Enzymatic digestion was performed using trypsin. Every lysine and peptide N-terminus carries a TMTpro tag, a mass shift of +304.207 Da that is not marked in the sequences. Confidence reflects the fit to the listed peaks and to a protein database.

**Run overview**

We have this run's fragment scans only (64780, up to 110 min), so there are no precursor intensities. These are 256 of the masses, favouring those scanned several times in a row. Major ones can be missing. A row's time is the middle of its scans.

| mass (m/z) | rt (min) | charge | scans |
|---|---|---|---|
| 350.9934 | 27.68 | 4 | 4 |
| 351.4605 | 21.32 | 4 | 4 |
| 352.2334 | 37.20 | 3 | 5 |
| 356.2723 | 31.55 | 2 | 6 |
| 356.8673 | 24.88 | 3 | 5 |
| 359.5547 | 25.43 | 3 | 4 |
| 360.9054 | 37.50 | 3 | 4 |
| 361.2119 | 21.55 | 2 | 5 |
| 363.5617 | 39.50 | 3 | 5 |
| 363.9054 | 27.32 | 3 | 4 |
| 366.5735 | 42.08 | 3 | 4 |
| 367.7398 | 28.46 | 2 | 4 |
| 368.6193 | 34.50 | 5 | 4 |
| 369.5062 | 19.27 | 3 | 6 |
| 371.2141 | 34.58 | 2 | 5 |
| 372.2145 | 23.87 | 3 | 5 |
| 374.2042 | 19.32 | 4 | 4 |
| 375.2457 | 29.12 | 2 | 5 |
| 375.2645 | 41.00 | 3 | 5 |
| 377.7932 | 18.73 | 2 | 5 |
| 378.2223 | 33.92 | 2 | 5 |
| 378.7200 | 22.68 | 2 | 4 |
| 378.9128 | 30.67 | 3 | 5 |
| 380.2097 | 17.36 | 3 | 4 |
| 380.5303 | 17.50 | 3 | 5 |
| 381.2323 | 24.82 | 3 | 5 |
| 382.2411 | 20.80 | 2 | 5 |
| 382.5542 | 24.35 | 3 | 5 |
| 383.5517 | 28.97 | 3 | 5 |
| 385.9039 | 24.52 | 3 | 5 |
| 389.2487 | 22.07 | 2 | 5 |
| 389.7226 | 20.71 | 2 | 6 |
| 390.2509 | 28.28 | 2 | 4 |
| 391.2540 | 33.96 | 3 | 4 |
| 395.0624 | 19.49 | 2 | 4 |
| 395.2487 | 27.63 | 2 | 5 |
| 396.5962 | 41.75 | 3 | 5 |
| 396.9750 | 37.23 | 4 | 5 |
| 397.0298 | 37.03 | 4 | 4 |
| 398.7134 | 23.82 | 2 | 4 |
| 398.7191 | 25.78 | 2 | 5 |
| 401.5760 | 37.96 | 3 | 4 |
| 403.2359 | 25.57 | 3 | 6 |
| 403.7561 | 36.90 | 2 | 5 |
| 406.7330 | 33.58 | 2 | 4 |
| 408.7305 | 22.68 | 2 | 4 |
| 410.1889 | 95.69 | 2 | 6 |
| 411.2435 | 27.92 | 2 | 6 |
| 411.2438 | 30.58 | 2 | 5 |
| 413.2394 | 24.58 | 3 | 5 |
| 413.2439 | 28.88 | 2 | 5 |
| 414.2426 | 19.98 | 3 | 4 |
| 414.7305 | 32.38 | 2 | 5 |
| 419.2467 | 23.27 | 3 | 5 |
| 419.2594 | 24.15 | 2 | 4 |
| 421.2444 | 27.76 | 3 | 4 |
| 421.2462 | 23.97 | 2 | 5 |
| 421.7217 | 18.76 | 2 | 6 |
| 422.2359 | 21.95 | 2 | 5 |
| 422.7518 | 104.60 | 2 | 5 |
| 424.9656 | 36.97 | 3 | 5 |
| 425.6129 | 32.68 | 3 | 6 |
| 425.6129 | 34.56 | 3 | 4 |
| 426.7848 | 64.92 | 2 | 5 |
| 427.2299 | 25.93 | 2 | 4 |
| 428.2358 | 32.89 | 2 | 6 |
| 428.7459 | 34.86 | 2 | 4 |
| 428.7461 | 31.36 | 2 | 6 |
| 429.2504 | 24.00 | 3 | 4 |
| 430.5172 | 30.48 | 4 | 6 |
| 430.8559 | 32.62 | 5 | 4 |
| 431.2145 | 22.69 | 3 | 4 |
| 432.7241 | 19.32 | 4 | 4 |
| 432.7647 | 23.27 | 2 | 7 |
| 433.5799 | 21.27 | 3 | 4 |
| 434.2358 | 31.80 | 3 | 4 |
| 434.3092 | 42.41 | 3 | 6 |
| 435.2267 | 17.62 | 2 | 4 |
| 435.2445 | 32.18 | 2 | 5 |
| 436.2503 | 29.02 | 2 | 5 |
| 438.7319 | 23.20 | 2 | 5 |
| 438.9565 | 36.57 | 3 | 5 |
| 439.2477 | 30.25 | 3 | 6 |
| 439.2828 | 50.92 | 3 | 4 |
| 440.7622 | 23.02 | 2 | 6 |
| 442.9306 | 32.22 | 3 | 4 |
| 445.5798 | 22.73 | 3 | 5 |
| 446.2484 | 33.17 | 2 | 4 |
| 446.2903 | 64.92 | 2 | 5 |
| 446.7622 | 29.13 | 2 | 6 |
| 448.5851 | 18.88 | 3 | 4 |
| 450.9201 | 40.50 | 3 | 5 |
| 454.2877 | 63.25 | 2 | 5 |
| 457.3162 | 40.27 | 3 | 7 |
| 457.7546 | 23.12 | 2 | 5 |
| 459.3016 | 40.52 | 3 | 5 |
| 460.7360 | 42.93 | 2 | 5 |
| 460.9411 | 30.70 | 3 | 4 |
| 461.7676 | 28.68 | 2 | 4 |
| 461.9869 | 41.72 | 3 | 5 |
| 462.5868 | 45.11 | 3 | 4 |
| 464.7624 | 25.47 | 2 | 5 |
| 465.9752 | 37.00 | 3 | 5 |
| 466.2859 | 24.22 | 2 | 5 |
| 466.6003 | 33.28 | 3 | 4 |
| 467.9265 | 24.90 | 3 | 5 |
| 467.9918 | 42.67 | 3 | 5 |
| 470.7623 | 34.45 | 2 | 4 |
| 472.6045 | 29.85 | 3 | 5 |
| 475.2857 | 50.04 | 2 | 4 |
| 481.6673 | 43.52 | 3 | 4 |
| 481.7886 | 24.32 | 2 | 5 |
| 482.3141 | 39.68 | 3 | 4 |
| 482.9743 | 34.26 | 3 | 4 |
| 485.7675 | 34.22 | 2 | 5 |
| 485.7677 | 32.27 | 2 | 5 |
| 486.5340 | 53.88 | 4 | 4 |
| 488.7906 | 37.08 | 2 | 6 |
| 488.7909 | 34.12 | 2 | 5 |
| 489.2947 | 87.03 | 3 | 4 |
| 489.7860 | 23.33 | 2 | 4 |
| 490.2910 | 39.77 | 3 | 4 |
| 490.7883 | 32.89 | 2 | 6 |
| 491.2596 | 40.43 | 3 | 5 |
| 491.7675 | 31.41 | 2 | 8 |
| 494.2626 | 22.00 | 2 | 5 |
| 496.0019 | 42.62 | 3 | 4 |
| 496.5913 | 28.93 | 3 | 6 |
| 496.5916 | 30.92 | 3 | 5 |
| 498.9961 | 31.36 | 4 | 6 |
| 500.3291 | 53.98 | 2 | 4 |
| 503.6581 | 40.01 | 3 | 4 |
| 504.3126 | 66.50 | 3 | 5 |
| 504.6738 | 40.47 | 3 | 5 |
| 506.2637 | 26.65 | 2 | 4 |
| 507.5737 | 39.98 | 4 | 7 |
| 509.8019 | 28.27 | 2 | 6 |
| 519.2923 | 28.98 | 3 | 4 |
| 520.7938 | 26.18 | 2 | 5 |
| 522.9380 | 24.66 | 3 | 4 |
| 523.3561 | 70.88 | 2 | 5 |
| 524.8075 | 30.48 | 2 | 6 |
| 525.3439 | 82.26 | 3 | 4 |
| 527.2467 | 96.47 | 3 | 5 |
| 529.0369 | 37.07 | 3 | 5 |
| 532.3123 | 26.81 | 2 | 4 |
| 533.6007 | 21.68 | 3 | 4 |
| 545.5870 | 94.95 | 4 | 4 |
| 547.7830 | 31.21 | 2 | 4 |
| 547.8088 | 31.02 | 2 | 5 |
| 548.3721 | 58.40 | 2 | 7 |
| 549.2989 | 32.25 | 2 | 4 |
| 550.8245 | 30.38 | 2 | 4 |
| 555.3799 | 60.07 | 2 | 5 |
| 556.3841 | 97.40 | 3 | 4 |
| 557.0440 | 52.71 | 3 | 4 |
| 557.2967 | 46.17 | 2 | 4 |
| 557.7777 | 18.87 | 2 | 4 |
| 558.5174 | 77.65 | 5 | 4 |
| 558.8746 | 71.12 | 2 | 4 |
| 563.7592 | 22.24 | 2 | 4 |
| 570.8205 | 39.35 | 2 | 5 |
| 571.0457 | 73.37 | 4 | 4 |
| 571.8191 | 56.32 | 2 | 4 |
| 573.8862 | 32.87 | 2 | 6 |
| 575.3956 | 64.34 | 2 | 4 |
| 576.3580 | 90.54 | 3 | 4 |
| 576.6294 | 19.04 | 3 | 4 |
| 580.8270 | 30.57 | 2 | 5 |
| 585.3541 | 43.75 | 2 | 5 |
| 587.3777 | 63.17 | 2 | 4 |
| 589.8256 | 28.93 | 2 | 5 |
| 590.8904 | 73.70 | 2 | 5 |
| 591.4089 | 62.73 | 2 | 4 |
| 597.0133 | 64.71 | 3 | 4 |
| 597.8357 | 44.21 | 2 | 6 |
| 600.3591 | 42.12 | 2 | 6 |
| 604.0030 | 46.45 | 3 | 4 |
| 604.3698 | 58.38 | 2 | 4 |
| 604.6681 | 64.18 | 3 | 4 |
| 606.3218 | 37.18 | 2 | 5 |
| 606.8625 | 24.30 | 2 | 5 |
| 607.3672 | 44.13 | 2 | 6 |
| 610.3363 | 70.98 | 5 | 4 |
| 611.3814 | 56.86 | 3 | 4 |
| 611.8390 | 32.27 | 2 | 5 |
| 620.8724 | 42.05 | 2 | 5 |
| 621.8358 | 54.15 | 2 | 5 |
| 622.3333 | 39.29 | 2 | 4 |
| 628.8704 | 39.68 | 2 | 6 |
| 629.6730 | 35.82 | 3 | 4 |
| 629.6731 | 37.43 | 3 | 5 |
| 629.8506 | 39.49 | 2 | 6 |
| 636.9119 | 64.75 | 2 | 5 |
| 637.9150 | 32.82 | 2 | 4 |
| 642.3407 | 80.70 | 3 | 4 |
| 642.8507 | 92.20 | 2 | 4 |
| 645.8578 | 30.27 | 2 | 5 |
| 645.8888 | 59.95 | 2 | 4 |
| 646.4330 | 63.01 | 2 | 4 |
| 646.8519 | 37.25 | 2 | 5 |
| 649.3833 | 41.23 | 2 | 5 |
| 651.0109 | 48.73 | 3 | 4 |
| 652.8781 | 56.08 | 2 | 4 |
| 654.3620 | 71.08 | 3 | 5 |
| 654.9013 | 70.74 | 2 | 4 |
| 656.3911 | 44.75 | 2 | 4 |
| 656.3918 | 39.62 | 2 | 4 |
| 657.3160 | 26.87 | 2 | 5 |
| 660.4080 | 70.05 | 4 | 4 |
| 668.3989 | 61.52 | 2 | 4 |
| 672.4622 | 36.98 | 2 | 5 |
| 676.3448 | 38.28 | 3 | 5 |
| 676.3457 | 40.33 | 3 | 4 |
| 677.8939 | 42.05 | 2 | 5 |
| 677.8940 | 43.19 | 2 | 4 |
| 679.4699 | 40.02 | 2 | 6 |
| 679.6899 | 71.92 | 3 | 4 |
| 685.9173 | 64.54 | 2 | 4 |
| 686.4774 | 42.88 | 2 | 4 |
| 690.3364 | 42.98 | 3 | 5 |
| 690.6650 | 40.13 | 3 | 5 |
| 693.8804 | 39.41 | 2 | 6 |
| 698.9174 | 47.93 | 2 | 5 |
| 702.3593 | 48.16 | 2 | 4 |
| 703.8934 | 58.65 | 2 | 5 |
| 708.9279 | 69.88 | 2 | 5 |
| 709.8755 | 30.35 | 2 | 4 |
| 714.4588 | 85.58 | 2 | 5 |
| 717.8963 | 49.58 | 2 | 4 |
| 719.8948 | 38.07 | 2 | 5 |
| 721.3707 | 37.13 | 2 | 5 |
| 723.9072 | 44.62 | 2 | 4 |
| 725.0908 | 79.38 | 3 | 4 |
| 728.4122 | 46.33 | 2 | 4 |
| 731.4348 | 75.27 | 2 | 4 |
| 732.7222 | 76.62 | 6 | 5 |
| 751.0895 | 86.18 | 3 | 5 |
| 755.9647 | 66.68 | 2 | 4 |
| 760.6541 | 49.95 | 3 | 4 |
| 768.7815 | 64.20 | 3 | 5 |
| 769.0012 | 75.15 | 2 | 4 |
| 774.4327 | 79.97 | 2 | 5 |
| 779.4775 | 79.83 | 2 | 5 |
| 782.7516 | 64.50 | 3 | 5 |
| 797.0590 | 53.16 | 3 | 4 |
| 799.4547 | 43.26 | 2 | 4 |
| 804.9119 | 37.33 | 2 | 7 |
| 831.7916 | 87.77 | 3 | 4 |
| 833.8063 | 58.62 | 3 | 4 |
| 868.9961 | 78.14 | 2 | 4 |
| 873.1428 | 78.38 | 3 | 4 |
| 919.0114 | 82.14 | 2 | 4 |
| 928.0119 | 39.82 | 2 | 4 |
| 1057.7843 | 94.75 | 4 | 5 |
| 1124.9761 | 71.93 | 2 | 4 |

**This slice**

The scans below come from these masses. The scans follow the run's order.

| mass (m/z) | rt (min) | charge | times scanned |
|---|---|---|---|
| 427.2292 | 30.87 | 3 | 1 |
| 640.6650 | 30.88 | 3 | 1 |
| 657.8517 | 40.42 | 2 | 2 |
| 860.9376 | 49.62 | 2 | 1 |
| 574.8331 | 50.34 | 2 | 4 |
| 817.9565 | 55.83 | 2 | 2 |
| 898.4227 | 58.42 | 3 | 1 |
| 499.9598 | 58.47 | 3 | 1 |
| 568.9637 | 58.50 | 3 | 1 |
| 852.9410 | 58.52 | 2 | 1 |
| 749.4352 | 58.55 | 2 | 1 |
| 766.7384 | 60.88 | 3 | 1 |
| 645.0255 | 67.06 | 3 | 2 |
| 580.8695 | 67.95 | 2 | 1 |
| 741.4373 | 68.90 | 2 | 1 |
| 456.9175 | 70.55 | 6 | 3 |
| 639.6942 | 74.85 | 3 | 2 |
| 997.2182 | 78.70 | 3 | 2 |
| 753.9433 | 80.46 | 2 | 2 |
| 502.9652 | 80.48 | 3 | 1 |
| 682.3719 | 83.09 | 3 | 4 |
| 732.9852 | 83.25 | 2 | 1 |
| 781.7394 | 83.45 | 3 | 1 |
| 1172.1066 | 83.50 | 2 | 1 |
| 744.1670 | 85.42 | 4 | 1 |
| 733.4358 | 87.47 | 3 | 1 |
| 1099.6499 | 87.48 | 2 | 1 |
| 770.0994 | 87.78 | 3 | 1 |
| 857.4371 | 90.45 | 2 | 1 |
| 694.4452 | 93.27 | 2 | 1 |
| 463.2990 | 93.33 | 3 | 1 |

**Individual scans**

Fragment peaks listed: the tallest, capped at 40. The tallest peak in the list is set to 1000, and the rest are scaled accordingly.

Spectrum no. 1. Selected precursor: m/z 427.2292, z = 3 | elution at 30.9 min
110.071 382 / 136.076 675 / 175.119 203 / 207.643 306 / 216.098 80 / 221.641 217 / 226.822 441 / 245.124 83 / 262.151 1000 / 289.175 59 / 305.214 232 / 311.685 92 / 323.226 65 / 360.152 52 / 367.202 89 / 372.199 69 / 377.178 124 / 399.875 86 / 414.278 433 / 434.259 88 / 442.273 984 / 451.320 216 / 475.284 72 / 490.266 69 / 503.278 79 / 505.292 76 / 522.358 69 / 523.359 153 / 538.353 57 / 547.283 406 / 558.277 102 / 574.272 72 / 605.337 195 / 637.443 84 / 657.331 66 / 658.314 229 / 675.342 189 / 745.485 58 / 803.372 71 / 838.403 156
Matches: {"HYQGIDSR": "almost certain"}
Fragment assignments: 110.071 imm(H), 136.076 imm(Y), 175.119 y_1, 221.641 b_1^2, 245.124 y_2-NH3, 262.151 y_2, 305.214 tag ion, 360.152 y_3-NH3, 367.202 b_3^2, 377.178 y_3, 414.278 a_1, 442.273 b_1, 490.266 y_4, 547.283 y_5, 605.337 b_2, 657.331 y_6-H2O, 658.314 y_6-NH3, 675.342 y_6, 838.403 y_7

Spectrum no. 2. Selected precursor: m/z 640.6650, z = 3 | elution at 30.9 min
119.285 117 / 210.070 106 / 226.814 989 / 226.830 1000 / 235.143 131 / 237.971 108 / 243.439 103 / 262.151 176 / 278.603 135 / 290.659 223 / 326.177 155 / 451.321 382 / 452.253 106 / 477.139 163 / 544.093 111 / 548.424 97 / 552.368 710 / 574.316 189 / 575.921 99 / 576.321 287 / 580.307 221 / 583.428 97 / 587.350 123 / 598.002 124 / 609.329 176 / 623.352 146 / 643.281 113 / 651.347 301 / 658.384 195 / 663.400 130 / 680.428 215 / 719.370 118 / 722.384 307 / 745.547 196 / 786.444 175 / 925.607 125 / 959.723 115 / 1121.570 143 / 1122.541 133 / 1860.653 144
Matches: {"M[Oxidation]QAAQENM[Oxidation]QTK": "almost certain"}
Fragment assignments: 451.321 y_1, 452.253 b_1, 552.368 y_2, 580.307 b_2, 587.350 b_3-CH4SO, 623.352 a_3, 651.347 b_3, 658.384 b_4-CH4SO, 663.400 y_3-NH3, 680.428 y_3, 722.384 b_4, 786.444 b_5-CH4SO

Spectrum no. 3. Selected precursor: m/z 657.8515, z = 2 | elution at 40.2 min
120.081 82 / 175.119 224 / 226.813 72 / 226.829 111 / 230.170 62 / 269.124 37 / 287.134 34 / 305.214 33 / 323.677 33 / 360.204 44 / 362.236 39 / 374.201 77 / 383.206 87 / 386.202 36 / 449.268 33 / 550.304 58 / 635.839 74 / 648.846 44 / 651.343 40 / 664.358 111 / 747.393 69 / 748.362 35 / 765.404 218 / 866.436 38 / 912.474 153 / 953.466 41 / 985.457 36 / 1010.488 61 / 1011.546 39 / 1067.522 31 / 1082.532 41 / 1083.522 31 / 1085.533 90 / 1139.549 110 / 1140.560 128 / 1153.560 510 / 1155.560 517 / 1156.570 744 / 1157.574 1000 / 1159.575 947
Matches: {"GSTNTFVER": "almost certain"}
Fragment assignments: 120.081 imm(F), 175.119 y_1, 287.134 y_2-NH3, 305.214 tag ion, 362.236 b_1, 386.202 y_3-NH3, 449.268 b_2, 550.304 y_4, 648.846 parent-H2O^2, 651.343 y_5, 664.358 b_4, 747.393 b_5-H2O, 748.362 y_6-NH3, 765.404 b_5, 866.436 y_7, 912.474 b_6, 953.466 y_8, 1011.546 b_7

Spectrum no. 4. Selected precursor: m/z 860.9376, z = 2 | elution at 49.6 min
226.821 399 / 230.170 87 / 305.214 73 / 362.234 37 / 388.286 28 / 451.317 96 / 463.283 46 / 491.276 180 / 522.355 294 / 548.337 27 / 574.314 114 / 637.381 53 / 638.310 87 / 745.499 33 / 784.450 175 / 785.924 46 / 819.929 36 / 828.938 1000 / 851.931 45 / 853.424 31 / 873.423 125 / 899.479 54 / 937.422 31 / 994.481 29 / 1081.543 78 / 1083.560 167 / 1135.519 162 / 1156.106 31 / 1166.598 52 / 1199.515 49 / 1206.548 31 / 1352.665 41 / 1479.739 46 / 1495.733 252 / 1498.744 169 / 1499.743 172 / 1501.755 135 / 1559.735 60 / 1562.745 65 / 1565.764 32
Matches: {"GEM[Oxidation]PSDFDAK": "almost certain"}
Fragment assignments: 305.214 tag ion, 362.234 b_1, 451.317 y_1, 463.283 a_2, 491.276 b_2, 522.355 y_2, 574.314 b_3-CH4SO, 637.381 y_3, 638.310 b_3, 784.450 y_4, 828.938 parent-CH4SO^2, 851.931 parent-H2O^2, 873.423 b_6-CH4SO, 899.479 y_5, 937.422 b_6, 1083.560 y_7, 1135.519 b_8-CH4SO, 1166.598 y_8-CH4SO, 1199.515 b_8, 1206.548 b_9-CH4SO

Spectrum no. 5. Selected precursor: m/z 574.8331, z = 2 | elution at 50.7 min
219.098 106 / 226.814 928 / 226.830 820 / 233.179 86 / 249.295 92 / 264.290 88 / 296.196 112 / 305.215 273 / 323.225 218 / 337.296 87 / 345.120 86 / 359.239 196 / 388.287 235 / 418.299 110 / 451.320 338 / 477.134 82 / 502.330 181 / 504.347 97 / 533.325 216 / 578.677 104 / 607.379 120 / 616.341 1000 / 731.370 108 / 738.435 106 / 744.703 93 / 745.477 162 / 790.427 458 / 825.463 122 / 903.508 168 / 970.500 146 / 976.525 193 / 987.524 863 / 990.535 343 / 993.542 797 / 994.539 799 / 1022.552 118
Matches: {"LDGAEIAR": "highly likely"}
Fragment assignments: 305.215 tag ion, 359.239 y_3, 418.299 b_1, 533.325 b_2, 616.341 y_6, 731.370 y_7, 790.427 b_5, 903.508 b_6

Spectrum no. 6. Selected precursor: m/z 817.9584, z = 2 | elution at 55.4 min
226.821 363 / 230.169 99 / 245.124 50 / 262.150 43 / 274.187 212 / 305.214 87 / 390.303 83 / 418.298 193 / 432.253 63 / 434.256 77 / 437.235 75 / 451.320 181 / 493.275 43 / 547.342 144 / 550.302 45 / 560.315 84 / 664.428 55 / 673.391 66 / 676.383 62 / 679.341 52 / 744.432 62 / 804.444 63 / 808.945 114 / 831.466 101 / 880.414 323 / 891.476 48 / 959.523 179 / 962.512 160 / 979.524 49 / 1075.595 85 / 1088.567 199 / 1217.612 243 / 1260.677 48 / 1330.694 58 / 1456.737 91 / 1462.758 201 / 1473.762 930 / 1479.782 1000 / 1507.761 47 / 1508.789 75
Matches: {"IEEQSAIQGISR": "almost certain"}
Fragment assignments: 245.124 y_2-NH3, 262.150 y_2, 305.214 tag ion, 390.303 a_1, 418.298 b_1, 432.253 y_4, 547.342 b_2, 560.315 y_5, 673.391 y_6, 676.383 b_3, 744.432 y_7, 804.444 b_4, 808.945 parent-H2O^2, 831.466 y_8, 891.476 b_5, 959.523 y_9, 962.512 b_6, 1075.595 b_7, 1088.567 y_10, 1217.612 y_11, 1260.677 b_9

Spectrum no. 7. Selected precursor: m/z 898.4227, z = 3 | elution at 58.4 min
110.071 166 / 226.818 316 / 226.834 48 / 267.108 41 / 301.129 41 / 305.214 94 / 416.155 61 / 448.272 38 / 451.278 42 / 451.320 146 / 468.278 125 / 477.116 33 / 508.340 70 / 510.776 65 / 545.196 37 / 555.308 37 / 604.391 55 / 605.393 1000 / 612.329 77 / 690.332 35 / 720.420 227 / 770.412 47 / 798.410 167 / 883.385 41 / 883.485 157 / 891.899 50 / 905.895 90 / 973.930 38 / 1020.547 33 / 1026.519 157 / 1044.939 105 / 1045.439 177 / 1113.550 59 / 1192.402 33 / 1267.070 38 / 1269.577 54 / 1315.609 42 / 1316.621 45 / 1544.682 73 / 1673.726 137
Matches: {"YSGWVESSDNDEHYDPGK": "almost certain"}
Fragment assignments: 110.071 imm(H), 267.108 internal EH, 301.129 internal HY, 305.214 tag ion, 416.155 internal HYD, 451.320 y_1, 468.278 b_1, 508.340 y_2, 510.776 y_6^2, 545.196 internal DEHY, 555.308 b_2, 605.393 y_3, 612.329 b_3, 720.420 y_4, 770.412 a_4, 798.410 b_4, 883.485 y_5, 905.895 b_13^2, 1020.547 y_6, 1026.519 b_6, 1044.939 b_15^2, 1045.439 b_15^2 isotope, 1113.550 b_7, 1315.609 b_9, 1316.621 b_9 isotope, 1544.682 b_11, 1673.726 b_12

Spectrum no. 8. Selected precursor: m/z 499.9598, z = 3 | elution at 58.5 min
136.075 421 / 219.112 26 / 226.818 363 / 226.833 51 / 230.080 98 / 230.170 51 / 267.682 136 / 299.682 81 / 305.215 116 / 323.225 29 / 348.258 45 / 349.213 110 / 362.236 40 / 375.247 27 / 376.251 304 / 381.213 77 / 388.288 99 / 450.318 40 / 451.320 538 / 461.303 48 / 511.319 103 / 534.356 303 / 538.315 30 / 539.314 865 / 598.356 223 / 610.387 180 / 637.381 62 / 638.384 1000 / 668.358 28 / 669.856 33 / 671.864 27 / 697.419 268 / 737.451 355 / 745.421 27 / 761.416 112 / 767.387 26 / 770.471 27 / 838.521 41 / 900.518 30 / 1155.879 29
Matches: {"AYVVYM[Oxidation]K": "almost certain"}
Fragment assignments: 136.075 imm(Y), 267.682 y_2-CH4SO^2, 299.682 y_2^2, 305.215 tag ion, 348.258 a_1, 349.213 y_3-CH4SO^2, 376.251 b_1, 381.213 y_3^2, 451.320 y_1, 511.319 a_2, 534.356 y_2-CH4SO, 539.314 b_2, 598.356 y_2, 610.387 a_3, 638.384 b_3, 697.419 y_3-CH4SO, 737.451 b_4, 761.416 y_3, 900.518 b_5

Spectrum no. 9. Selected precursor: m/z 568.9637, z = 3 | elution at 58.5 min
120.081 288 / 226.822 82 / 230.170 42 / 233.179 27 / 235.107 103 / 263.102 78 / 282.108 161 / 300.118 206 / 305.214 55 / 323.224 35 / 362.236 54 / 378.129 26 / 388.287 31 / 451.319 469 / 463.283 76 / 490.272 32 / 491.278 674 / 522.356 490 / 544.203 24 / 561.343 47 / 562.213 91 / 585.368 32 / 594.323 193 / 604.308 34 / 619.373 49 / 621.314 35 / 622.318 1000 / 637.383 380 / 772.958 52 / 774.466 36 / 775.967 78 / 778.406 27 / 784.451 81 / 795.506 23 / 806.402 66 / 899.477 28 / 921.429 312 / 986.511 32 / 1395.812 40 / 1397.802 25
Relative to scan 4, the neutral mass is about 15.99 Da lighter. Shared peaks include that scan's b_1, b_2, y_1, y_2, y_3, y_4 and y_5. Shifted by that mass: that scan's b_3 to 622.318, b_6 to 921.429.
Matches: {"GEMPSDFDAK": "almost certain"}
Fragment assignments: 120.081 imm(F), 235.107 internal DF-CO, 263.102 internal DF, 282.108 internal PSD-H2O, 300.118 internal PSD, 305.214 tag ion, 362.236 b_1, 378.129 internal DFD, 451.319 y_1, 463.283 a_2, 491.278 b_2, 522.356 y_2, 562.213 internal PSDFD, 594.323 a_3, 604.308 b_3-H2O, 619.373 y_3-H2O, 622.318 b_3, 637.383 y_3, 778.406 a_5, 784.451 y_4, 806.402 b_5, 899.477 y_5, 921.429 b_6, 986.511 y_6

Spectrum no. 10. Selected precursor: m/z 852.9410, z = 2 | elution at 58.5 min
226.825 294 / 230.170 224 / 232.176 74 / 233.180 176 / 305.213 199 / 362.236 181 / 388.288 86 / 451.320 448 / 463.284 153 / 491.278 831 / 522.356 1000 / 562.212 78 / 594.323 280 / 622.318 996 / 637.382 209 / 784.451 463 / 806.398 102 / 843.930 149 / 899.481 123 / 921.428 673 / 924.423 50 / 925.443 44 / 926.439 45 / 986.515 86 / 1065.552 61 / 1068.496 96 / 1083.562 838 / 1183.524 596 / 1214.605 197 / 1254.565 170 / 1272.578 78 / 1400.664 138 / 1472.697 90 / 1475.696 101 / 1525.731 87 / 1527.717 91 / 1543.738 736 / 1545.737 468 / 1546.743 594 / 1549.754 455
Same neutral mass as scan 9, in a different charge state and at about the same time. Recurring here: that scan's b_5, b_6, y_1, y_2, y_3, y_4, y_5 and y_6.
Matches: {"GEMPSDFDAK": "almost certain"}
Fragment assignments: 305.213 tag ion, 362.236 b_1, 451.320 y_1, 463.284 a_2, 491.278 b_2, 522.356 y_2, 562.212 internal PSDFD, 594.323 a_3, 622.318 b_3, 637.382 y_3, 784.451 y_4, 806.398 b_5, 843.930 parent-H2O^2, 899.481 y_5, 921.428 b_6, 986.515 y_6, 1065.552 y_7-H2O, 1068.496 b_7, 1083.562 y_7, 1183.524 b_8, 1214.605 y_8, 1254.565 b_9

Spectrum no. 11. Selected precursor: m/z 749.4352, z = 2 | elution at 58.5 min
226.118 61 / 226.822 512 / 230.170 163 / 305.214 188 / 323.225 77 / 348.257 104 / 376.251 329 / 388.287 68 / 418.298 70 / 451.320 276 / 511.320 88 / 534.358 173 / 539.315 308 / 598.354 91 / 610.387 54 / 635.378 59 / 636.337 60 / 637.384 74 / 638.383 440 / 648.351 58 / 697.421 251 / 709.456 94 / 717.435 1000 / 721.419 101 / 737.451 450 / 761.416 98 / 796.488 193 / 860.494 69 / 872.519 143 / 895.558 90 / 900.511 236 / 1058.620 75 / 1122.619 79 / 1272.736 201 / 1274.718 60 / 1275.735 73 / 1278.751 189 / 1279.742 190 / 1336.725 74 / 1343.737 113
Same neutral mass as scan 8, in a different charge state and at about the same time. Recurring here: scan 8's b_1, b_2, b_3, b_4, b_5, y_1, y_2 and y_3.
Matches: {"AYVVYM[Oxidation]K": "almost certain"}
Fragment assignments: 305.214 tag ion, 348.257 a_1, 376.251 b_1, 451.320 y_1, 511.320 a_2, 534.358 y_2-CH4SO, 539.315 b_2, 598.354 y_2, 610.387 a_3, 638.383 b_3, 697.421 y_3-CH4SO, 709.456 a_4, 717.435 parent-CH4SO^2, 737.451 b_4, 761.416 y_3, 796.488 y_4-CH4SO, 860.494 y_4, 872.519 a_5, 895.558 y_5-CH4SO, 900.511 b_5, 1058.620 y_6-CH4SO, 1122.619 y_6

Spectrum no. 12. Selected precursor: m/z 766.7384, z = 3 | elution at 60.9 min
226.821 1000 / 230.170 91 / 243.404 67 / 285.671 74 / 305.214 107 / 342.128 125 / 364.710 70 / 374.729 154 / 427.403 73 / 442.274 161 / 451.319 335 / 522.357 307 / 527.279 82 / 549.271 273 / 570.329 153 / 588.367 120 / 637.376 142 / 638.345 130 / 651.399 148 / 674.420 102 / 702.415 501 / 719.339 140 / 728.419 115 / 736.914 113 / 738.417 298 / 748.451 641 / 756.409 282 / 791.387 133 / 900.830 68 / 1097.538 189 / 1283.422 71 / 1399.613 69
Matches: {"HQWPEDPADGIPEAK": "almost certain"}
Fragment assignments: 285.671 b_2^2, 305.214 tag ion, 342.128 internal PED, 374.729 y_4^2, 442.274 b_1, 451.319 y_1, 522.357 y_2, 549.271 b_6^2, 570.329 b_2, 651.399 y_3, 719.339 b_10^2, 728.419 a_3, 748.451 y_4, 756.409 b_3, 1097.538 b_6

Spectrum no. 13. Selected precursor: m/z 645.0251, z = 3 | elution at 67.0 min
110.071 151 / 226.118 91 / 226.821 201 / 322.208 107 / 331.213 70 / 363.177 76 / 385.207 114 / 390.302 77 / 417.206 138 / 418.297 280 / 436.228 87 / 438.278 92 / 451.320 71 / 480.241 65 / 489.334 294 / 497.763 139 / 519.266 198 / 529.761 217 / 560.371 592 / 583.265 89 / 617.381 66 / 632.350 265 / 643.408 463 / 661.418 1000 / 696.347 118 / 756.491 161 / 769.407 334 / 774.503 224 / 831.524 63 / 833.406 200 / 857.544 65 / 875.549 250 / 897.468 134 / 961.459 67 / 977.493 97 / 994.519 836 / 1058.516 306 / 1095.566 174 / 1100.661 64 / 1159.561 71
Matches: {"LAATITPQHLM[Oxidation]FNR": "almost certain"}
Fragment assignments: 110.071 imm(H), 226.118 internal PQ, 363.177 internal PQH, 385.207 y_6-CH4SO^2, 390.302 a_1, 417.206 y_6^2, 418.297 b_1, 436.228 y_3, 489.334 b_2, 497.763 y_8-CH4SO^2, 519.266 y_4-CH4SO, 529.761 y_8^2, 560.371 b_3, 583.265 y_4, 632.350 y_5-CH4SO, 643.408 b_4-H2O, 661.418 b_4, 696.347 y_5, 756.491 b_5-H2O, 769.407 y_6-CH4SO, 774.503 b_5, 833.406 y_6, 857.544 b_6-H2O, 875.549 b_6, 897.468 y_7-CH4SO, 961.459 y_7, 994.519 y_8-CH4SO, 1058.516 y_8, 1095.566 y_9-CH4SO, 1100.661 b_8, 1159.561 y_9

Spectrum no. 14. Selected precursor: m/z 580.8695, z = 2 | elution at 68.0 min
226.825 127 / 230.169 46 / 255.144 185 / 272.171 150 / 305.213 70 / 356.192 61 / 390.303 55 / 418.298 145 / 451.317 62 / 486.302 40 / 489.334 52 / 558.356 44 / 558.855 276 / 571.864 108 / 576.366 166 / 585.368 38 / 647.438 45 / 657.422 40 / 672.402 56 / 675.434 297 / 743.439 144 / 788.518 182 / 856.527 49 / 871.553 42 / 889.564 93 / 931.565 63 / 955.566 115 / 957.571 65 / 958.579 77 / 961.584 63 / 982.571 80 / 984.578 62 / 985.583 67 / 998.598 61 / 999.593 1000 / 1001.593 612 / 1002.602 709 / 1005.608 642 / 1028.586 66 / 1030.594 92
Matches: {"LASVLTPR": "highly likely", "LASVITPR": "less likely", "IASVITPR": "less likely"}
I/L variants: identical fragment masses.
Fragment assignments, assuming the first: 255.144 y_2-NH3, 272.171 y_2, 305.213 tag ion, 356.192 y_3-NH3, 390.303 a_1, 418.298 b_1, 486.302 y_4, 489.334 b_2, 558.356 b_3-H2O, 571.864 parent-H2O^2, 576.366 b_3, 585.368 y_5, 647.438 a_4, 657.422 b_4-H2O, 672.402 y_6, 675.434 b_4, 743.439 y_7, 788.518 b_5, 871.553 b_6-H2O, 889.564 b_6

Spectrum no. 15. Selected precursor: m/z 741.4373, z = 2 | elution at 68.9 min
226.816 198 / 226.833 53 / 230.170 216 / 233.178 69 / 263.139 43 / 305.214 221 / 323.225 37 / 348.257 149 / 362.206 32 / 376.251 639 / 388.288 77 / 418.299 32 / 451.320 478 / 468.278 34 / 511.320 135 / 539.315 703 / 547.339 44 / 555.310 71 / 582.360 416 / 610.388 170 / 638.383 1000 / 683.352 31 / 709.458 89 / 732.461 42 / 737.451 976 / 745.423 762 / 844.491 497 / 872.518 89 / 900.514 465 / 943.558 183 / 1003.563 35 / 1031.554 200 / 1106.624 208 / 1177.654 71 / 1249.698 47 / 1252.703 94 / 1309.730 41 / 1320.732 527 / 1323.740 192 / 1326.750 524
Against scan 11, this peptide measures about 16.00 Da lighter. Shared peaks include scan 11's b_1, b_2, b_3, b_4, b_5 and y_1. Shifted by that mass: scan 11's y_2 to 582.360, y_3 to 745.423, y_4 to 844.491, y_6 to 1106.624.
Matches: {"AYVVYMK": "almost certain"}
Fragment assignments: 263.139 internal YV, 305.214 tag ion, 348.257 a_1, 362.206 internal YVV, 376.251 b_1, 451.320 y_1, 511.320 a_2, 539.315 b_2, 582.360 y_2, 610.388 a_3, 638.383 b_3, 709.458 a_4, 737.451 b_4, 745.423 y_3, 844.491 y_4, 872.518 a_5, 900.514 b_5, 943.558 y_5, 1003.563 a_6, 1031.554 b_6, 1106.624 y_6

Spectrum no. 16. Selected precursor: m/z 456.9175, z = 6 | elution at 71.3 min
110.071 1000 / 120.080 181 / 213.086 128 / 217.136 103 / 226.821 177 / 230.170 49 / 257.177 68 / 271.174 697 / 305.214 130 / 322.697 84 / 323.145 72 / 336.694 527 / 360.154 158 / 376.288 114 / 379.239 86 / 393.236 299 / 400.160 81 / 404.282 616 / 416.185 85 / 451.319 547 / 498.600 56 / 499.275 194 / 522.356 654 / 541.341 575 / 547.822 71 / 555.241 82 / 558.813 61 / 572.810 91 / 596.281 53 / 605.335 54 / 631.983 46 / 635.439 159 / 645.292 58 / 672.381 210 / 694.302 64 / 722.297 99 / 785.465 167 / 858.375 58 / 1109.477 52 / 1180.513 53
Matches: {"VHMLPDFVHFN[Deamidated]HNAHIAK": "more likely than not", "VHMLPDFVHFNHN[Deamidated]AHIAK": "less likely"}
Same sequence; the site is what is uncertain.
Fragment assignments, assuming the first: 110.071 imm(H), 120.080 imm(F), 213.086 internal PD, 271.174 b_2^2, 305.214 tag ion, 323.145 internal HNA, 336.694 b_3^2, 360.154 internal PDF, 376.288 a_1, 393.236 b_4^2, 400.160 internal HFN[Deamidated], 404.282 b_1, 451.319 y_1, 498.600 y_10^3, 499.275 b_6^2, 522.356 y_2, 541.341 b_2, 547.822 y_7^2, 572.810 b_7^2, 596.281 internal PDFVH, 605.335 y_8^2, 631.983 b_13^3, 635.439 y_3, 672.381 b_3, 785.465 b_4

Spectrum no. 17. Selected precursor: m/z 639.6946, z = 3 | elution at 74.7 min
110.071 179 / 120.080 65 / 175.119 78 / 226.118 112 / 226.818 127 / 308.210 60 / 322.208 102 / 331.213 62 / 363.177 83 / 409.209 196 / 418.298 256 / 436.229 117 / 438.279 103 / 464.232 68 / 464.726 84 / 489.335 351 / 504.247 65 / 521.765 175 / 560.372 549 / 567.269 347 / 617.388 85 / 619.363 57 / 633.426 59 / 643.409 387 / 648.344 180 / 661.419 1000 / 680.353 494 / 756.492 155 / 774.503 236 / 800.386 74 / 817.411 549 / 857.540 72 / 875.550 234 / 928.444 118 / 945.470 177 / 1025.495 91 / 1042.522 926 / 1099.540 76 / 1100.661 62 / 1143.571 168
Compared with scan 13, this peptide measures about 15.99 Da lighter. Shared peaks include scan 13's b_1, b_2, b_3, b_4, b_5, b_6, b_8 and y_3. Shifted by that mass, divided by the ion's charge: that scan's y_4 to 567.269, y_5 to 680.353, y_6 to 817.411, y_6^2 to 409.209, y_7 to 945.470.
Matches: {"LAATITPQHLMFNR": "almost certain"}
Fragment assignments: 110.071 imm(H), 120.080 imm(F), 175.119 y_1, 226.118 internal PQ, 363.177 internal PQH, 409.209 y_6^2, 418.298 b_1, 436.229 y_3, 464.726 y_7-NH3^2, 489.335 b_2, 521.765 y_8^2, 560.372 b_3, 567.269 y_4, 619.363 b_9^2, 633.426 a_4, 643.409 b_4-H2O, 661.419 b_4, 680.353 y_5, 756.492 b_5-H2O, 774.503 b_5, 800.386 y_6-NH3, 817.411 y_6, 857.540 b_6-H2O, 875.550 b_6, 928.444 y_7-NH3, 945.470 y_7, 1025.495 y_8-NH3, 1042.522 y_8, 1100.661 b_8, 1143.571 y_9

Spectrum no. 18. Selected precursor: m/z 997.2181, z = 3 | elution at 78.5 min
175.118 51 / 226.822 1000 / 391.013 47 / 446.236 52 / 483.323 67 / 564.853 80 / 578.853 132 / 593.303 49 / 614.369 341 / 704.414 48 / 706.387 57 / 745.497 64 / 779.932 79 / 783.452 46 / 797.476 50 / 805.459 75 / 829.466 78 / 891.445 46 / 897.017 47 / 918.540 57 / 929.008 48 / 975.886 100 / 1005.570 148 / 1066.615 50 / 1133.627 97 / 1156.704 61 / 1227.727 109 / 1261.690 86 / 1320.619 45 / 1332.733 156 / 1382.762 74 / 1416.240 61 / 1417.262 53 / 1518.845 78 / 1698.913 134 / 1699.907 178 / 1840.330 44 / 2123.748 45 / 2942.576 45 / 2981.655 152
Matches: {"QKQYAPM[Oxidation]SVAQQSLVLFAAER": "almost certain"}
Fragment assignments: 175.118 y_1, 446.236 y_4, 578.853 b_4^2, 593.303 y_5, 614.369 b_5^2, 706.387 y_6, 779.932 b_8^2, 805.459 y_7, 829.466 b_9^2, 918.540 y_8, 929.008 b_11^2, 975.886 parent-CH4SO^3, 1005.570 y_9, 1133.627 y_10, 1156.704 b_4, 1227.727 b_5, 1261.690 y_11, 1332.733 y_12, 1518.845 y_14, 1698.913 y_16-CH4SO, 1699.907 y_16-CH4SO isotope

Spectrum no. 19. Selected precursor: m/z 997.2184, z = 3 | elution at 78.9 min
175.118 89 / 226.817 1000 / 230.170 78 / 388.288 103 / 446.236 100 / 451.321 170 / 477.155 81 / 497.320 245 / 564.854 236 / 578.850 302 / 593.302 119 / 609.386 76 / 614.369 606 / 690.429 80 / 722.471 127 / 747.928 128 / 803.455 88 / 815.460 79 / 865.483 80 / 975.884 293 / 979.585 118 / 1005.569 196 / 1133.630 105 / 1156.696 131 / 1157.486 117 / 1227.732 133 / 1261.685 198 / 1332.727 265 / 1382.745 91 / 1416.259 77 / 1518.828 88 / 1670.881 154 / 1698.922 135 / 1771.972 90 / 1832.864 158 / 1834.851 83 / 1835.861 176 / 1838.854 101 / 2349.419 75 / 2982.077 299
The same precursor as scan 18 and at about the same time. Shared peaks include scan 18's y_1, y_4, y_5, y_9, y_10, y_11, y_12 and y_14.
Matches: {"QKQYAPM[Oxidation]SVAQQSLVLFAAER": "almost certain"}
Fragment assignments: 175.118 y_1, 446.236 y_4, 497.320 b_3^2, 578.850 b_4^2, 593.302 y_5, 614.369 b_5^2, 975.884 parent-CH4SO^3, 1005.569 y_9, 1133.630 y_10, 1156.696 b_4, 1227.732 b_5, 1261.685 y_11, 1332.727 y_12, 1518.828 y_14, 1698.922 y_16-CH4SO

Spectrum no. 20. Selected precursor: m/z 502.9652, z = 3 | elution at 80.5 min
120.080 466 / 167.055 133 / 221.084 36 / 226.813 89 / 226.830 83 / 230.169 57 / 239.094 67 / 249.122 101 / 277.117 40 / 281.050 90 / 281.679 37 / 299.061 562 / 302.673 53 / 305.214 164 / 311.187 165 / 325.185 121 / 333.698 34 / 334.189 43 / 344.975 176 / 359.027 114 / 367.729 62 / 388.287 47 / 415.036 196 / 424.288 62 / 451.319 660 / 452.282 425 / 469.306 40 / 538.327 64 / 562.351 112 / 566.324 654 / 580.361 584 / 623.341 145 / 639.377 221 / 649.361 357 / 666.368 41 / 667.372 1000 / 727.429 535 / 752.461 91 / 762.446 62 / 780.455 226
Matches: {"FNTLFEK": "almost certain"}
Fragment assignments: 120.080 imm(F), 249.122 internal FE-CO, 277.117 internal FE, 281.679 y_2-H2O^2, 305.214 tag ion, 424.288 a_1, 451.319 y_1, 452.282 b_1, 538.327 a_2, 562.351 y_2-H2O, 566.324 b_2, 580.361 y_2, 639.377 a_3, 649.361 b_3-H2O, 667.372 b_3, 727.429 y_3, 752.461 a_4, 762.446 b_4-H2O, 780.455 b_4

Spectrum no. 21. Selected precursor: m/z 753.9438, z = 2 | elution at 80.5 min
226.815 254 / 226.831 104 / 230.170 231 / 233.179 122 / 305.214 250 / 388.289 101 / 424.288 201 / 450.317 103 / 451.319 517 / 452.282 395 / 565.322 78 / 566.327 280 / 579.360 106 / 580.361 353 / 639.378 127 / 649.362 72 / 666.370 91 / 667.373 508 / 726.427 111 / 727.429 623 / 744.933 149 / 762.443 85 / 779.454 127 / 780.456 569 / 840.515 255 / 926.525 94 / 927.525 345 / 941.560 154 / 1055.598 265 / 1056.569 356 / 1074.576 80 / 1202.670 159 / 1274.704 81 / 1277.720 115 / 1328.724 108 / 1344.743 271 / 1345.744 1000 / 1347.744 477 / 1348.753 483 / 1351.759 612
Same neutral mass as scan 20, at another charge and at about the same time. Recurring here: that scan's b_1, b_2, b_3, b_4, y_1, y_2 and y_3.
Matches: {"FNTLFEK": "almost certain"}
Fragment assignments: 305.214 tag ion, 424.288 a_1, 451.319 y_1, 452.282 b_1, 566.327 b_2, 580.361 y_2, 639.378 a_3, 649.362 b_3-H2O, 667.373 b_3, 727.429 y_3, 744.933 parent-H2O^2, 762.443 b_4-H2O, 780.456 b_4, 840.515 y_4, 927.525 b_5, 941.560 y_5, 1055.598 y_6, 1056.569 b_6

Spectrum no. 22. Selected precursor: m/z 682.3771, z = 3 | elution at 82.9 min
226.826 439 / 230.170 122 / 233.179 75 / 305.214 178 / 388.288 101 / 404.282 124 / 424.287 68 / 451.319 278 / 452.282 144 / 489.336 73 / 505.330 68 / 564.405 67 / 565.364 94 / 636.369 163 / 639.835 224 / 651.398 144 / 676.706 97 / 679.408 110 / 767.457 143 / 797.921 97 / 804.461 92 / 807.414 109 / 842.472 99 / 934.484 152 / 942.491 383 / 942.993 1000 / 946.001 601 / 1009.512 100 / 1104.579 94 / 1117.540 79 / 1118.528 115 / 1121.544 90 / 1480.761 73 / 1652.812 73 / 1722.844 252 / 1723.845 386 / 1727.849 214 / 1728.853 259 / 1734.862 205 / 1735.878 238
Matches: {"FLNYVSLDTQSK + a sodium ion in place of a proton (+21.982 Da) (site open)": "highly likely"}
Fragment assignments: 305.214 tag ion, 424.287 a_1, 451.319 y_1, 452.282 b_1, 565.364 b_2, 676.706 parent-NH3^3, 679.408 b_3, 767.457 y_4, 842.472 b_4, 1104.579 y_7, 1480.761 y_10

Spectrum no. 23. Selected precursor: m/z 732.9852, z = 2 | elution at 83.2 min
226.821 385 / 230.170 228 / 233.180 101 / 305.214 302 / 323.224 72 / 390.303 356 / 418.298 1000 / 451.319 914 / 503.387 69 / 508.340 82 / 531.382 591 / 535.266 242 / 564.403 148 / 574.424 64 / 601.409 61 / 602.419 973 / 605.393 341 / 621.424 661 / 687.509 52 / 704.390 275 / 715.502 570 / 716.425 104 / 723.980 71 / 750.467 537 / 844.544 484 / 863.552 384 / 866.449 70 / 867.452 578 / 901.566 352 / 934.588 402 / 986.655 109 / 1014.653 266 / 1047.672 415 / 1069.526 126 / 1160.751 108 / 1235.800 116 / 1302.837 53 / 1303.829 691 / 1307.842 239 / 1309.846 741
Matches: {"LLAIEGIK": "almost certain"}
Fragment assignments: 305.214 tag ion, 390.303 a_1, 418.298 b_1, 451.319 y_1, 503.387 a_2, 531.382 b_2, 564.403 y_2, 574.424 a_3, 602.419 b_3, 621.424 y_3, 687.509 a_4, 715.502 b_4, 723.980 parent-H2O^2, 750.467 y_4, 844.544 b_5, 863.552 y_5, 901.566 b_6, 934.588 y_6, 986.655 a_7, 1014.653 b_7, 1047.672 y_7

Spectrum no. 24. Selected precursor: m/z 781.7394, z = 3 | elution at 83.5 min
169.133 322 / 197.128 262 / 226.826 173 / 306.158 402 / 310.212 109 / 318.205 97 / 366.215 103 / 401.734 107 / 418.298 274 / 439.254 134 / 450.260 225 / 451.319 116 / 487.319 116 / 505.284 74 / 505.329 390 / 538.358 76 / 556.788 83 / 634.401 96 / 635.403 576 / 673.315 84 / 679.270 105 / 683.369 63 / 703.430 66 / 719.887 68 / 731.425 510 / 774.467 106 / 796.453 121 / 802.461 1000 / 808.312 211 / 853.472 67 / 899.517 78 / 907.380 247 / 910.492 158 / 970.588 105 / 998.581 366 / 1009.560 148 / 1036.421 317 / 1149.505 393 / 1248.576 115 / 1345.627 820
Matches: {"ISPEAPVPVLEVEEEDMR": "almost certain"}
Fragment assignments: 169.133 internal PV-CO, 197.128 internal PV, 306.158 y_2, 310.212 internal PVL, 418.298 b_1, 439.254 internal PVLE, 487.319 b_2-H2O, 505.329 b_2, 673.315 y_11^2, 679.270 y_5, 703.430 a_4, 731.425 b_4, 774.467 a_5, 802.461 b_5, 808.312 y_6, 899.517 b_6, 907.380 y_7, 970.588 a_7, 998.581 b_7, 1036.421 y_8, 1149.505 y_9, 1248.576 y_10, 1345.627 y_11

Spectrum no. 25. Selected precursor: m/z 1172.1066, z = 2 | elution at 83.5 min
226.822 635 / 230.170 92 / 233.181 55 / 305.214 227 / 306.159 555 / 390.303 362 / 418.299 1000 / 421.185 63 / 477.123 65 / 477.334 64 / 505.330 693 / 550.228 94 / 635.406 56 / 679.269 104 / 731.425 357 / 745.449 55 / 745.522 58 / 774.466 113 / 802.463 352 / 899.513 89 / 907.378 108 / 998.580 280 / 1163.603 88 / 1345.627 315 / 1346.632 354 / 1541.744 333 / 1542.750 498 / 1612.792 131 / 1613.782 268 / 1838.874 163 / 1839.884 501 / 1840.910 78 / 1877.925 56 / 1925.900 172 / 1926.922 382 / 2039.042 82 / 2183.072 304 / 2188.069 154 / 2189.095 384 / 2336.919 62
The same neutral mass as scan 24, in a different charge state and at about the same time. Shared peaks include scan 24's b_4, b_5, b_6, b_7, y_2, y_5, y_7 and y_11.
Matches: {"ISPEAPVPVLEVEEEDMR": "almost certain"}
Fragment assignments: 305.214 tag ion, 306.159 y_2, 390.303 a_1, 418.299 b_1, 421.185 y_3, 477.334 a_2, 505.330 b_2, 550.228 y_4, 679.269 y_5, 731.425 b_4, 774.466 a_5, 802.463 b_5, 899.513 b_6, 907.378 y_7, 998.580 b_7, 1163.603 parent-NH3^2, 1345.627 y_11, 1346.632 y_11 isotope, 1541.744 y_13, 1542.750 y_13 isotope, 1612.792 y_14, 1838.874 y_16, 1925.900 y_17

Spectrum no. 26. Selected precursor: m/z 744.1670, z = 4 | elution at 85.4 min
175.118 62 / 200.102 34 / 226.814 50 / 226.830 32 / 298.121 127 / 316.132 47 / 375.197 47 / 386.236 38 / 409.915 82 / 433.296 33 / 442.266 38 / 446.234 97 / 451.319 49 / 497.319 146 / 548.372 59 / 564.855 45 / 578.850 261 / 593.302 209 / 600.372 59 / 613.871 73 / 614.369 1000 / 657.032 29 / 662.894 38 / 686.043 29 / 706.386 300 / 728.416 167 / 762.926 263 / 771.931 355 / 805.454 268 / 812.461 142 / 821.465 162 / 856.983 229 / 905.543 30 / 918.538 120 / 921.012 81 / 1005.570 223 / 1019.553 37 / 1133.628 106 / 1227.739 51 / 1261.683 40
Relative to scan 18, this peptide measures about 15.99 Da lighter. Shared peaks include that scan's y_4, y_5, y_6, y_7, y_8, y_9, y_10 and y_11. Moved by the same mass, divided by the ion's charge: scan 18's b_8^2 to 771.931, b_9^2 to 821.465, b_11^2 to 921.012.
Matches: {"QKQYAPMSVAQQSLVLFAAER": "almost certain"}
Fragment assignments: 175.118 y_1, 200.102 internal AQ, 298.121 internal PMS-H2O, 316.132 internal PMS, 375.197 y_3, 446.234 y_4, 497.319 b_3^2, 578.850 b_4^2, 593.302 y_5, 614.369 b_5^2, 662.894 b_6^2, 706.386 y_6, 728.416 b_7^2, 762.926 b_8-H2O^2, 771.931 b_8^2, 805.454 y_7, 812.461 b_9-H2O^2, 821.465 b_9^2, 856.983 b_10^2, 918.538 y_8, 921.012 b_11^2, 1005.570 y_9, 1019.553 b_13-H2O^2, 1133.628 y_10, 1227.739 b_5, 1261.683 y_11

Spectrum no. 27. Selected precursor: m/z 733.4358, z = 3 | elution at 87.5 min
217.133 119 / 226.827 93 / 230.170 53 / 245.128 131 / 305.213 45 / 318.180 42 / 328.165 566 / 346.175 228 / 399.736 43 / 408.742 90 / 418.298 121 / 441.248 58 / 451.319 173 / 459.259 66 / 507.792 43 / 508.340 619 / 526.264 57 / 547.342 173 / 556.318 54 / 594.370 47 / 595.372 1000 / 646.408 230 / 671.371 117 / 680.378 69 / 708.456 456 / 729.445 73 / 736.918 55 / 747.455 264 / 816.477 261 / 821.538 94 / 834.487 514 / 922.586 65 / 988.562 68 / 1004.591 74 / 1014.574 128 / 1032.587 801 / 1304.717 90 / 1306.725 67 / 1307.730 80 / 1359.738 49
Matches: {"LEVTSPTPFTLISGK": "almost certain"}
Fragment assignments: 217.133 internal PF-CO, 245.128 internal PF, 305.213 tag ion, 328.165 internal TPF-H2O, 346.175 internal TPF, 418.298 b_1, 451.319 y_1, 459.259 internal PFTL, 508.340 y_2, 547.342 b_2, 595.372 y_3, 646.408 b_3, 708.456 y_4, 729.445 b_4-H2O, 747.455 b_4, 816.477 b_5-H2O, 821.538 y_5, 834.487 b_5, 922.586 y_6, 1004.591 a_7, 1014.574 b_7-H2O, 1032.587 b_7, 1359.738 b_10-H2O

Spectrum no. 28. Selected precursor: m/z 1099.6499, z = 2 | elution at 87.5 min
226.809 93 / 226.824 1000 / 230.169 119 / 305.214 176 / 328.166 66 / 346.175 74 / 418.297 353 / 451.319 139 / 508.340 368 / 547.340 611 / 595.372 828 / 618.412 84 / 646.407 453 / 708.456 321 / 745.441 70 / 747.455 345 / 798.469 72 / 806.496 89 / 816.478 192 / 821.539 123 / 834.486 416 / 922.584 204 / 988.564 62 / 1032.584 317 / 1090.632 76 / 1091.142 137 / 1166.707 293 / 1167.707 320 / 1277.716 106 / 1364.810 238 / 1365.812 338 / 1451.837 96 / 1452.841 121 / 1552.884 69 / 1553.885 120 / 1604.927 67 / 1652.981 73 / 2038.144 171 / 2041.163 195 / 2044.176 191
Same neutral mass as scan 27, at another charge and at about the same time. The peaks in common include that scan's b_5, b_7, y_1, y_2, y_3, y_4, y_5 and y_6.
Matches: {"LEVTSPTPFTLISGK": "almost certain"}
Fragment assignments: 305.214 tag ion, 328.166 internal TPF-H2O, 346.175 internal TPF, 418.297 b_1, 451.319 y_1, 508.340 y_2, 547.340 b_2, 595.372 y_3, 618.412 a_3, 646.407 b_3, 708.456 y_4, 747.455 b_4, 806.496 a_5, 816.478 b_5-H2O, 821.539 y_5, 834.486 b_5, 922.584 y_6, 1032.584 b_7, 1090.632 parent-H2O^2, 1091.142 parent-NH3^2, 1166.707 y_8, 1167.707 y_8 isotope, 1364.810 y_10, 1365.812 y_10 isotope, 1451.837 y_11, 1452.841 y_11 isotope, 1552.884 y_12, 1553.885 y_12 isotope

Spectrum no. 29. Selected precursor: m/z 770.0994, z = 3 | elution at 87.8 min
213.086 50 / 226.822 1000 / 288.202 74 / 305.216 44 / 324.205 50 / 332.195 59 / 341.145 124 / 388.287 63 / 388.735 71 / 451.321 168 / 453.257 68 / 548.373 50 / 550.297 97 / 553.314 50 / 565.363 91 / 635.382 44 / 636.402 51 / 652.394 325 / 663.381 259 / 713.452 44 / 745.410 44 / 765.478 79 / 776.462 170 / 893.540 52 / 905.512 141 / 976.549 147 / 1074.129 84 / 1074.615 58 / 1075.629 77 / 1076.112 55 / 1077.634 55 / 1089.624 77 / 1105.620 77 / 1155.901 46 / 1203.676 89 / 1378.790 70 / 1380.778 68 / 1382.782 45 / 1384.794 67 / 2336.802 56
Matches: {"MNLLEALNPDQISNK": "almost certain"}
Fragment assignments: 213.086 internal PD, 305.216 tag ion, 341.145 internal PDQ, 451.321 y_1, 550.297 b_2, 553.314 y_7^2, 565.363 y_2, 635.382 a_3, 652.394 y_3, 663.381 b_3, 765.478 y_4, 776.462 b_4, 893.540 y_5, 905.512 b_5, 976.549 b_6, 1089.624 b_7, 1105.620 y_7, 1203.676 b_8

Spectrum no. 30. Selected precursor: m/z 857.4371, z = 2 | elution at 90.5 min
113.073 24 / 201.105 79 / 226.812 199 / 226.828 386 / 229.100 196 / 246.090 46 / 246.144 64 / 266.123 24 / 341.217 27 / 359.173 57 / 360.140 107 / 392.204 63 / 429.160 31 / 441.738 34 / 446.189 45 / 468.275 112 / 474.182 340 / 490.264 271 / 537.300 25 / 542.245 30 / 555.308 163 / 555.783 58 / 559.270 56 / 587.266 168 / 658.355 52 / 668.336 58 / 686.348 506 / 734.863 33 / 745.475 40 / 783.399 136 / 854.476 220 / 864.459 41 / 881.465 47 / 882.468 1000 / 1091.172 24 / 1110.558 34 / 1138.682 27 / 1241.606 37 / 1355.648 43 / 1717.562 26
Matches: {"YSMPVPMMNIIN": "almost certain"}
Fragment assignments: 201.105 internal MP-CO, 229.100 internal MP, 246.090 internal MN, 246.144 y_2, 341.217 y_3-H2O, 359.173 internal MNI, 360.140 internal PMM, 468.275 b_1, 474.182 internal PMMN, 537.300 b_2-H2O, 555.308 b_2, 587.266 internal PMMNI, 658.355 a_3, 668.336 b_3-H2O, 686.348 b_3, 783.399 b_4, 854.476 a_5, 864.459 b_5-H2O, 882.468 b_5, 1110.558 b_7, 1241.606 b_8, 1355.648 b_9

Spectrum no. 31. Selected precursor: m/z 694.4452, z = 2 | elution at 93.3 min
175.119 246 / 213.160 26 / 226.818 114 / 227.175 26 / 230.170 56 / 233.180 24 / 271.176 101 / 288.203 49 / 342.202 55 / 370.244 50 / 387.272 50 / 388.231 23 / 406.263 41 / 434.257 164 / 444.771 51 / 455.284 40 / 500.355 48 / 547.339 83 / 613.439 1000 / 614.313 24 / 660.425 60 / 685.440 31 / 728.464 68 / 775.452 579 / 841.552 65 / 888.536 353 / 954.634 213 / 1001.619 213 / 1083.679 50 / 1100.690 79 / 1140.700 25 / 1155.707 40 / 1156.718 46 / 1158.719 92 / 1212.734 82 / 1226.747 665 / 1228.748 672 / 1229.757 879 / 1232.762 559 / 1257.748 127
Matches: {"ELLDLLVLR": "almost certain"}
Fragment assignments: 175.119 y_1, 213.160 internal LV, 227.175 internal LL, 271.176 y_2-NH3, 288.203 y_2, 342.202 internal LLD, 370.244 y_3-NH3, 387.272 y_3, 406.263 a_1, 434.257 b_1, 455.284 internal LLDL, 500.355 y_4, 547.339 b_2, 613.439 y_5, 660.425 b_3, 685.440 parent-H2O^2, 728.464 y_6, 775.452 b_4, 841.552 y_7, 888.536 b_5, 954.634 y_8, 1001.619 b_6, 1100.690 b_7

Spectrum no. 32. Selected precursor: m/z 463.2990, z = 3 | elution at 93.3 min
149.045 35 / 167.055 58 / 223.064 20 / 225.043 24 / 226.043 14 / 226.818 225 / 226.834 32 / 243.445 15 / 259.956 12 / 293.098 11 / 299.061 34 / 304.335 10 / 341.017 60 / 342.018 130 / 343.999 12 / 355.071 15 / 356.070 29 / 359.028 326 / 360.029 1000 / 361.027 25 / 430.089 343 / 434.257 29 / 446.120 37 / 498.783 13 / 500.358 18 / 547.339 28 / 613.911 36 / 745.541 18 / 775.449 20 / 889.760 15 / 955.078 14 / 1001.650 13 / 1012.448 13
Same neutral mass as scan 31, in a different charge state and at about the same time. Shared peaks include scan 31's b_1, b_2, b_4 and y_4.
Matches: {"ELLDLLVLR": "highly likely"}
Fragment assignments: 434.257 b_1, 500.358 y_4, 547.339 b_2, 775.449 b_4

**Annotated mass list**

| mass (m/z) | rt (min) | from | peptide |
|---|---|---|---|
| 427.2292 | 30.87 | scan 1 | HYQGIDSR |
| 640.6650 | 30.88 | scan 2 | M[Oxidation]QAAQENM[Oxidation]QTK |
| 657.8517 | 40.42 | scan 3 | GSTNTFVER |
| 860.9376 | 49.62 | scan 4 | GEM[Oxidation]PSDFDAK |
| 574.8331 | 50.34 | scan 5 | LDGAEIAR |
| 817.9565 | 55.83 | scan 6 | IEEQSAIQGISR |
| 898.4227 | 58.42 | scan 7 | YSGWVESSDNDEHYDPGK |
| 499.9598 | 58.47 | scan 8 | AYVVYM[Oxidation]K |
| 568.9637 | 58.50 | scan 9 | GEMPSDFDAK |
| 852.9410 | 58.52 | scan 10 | GEMPSDFDAK |
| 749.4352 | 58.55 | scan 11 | AYVVYM[Oxidation]K |
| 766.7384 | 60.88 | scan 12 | HQWPEDPADGIPEAK |
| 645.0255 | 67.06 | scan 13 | LAATITPQHLM[Oxidation]FNR |
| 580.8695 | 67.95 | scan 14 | LASVLTPR |
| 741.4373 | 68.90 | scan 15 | AYVVYMK |
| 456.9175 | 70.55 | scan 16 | VHMLPDFVHFN[Deamidated]HNAHIAK (site uncertain) |
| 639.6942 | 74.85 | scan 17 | LAATITPQHLMFNR |
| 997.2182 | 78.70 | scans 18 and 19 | QKQYAPM[Oxidation]SVAQQSLVLFAAER |
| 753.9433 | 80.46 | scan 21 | FNTLFEK |
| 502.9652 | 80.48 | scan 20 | FNTLFEK |
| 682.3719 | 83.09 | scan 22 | FLNYVSLDTQSK + a sodium ion in place of a proton (+21.982 Da) (site open) |
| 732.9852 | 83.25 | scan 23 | LLAIEGIK |
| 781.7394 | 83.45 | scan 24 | ISPEAPVPVLEVEEEDMR |
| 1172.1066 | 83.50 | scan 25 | ISPEAPVPVLEVEEEDMR |
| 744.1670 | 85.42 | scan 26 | QKQYAPMSVAQQSLVLFAAER |
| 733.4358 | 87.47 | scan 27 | LEVTSPTPFTLISGK |
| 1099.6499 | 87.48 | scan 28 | LEVTSPTPFTLISGK |
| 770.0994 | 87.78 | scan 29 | MNLLEALNPDQISNK |
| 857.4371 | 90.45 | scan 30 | YSMPVPMMNIIN |
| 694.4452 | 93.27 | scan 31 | ELLDLLVLR |
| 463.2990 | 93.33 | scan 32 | ELLDLLVLR |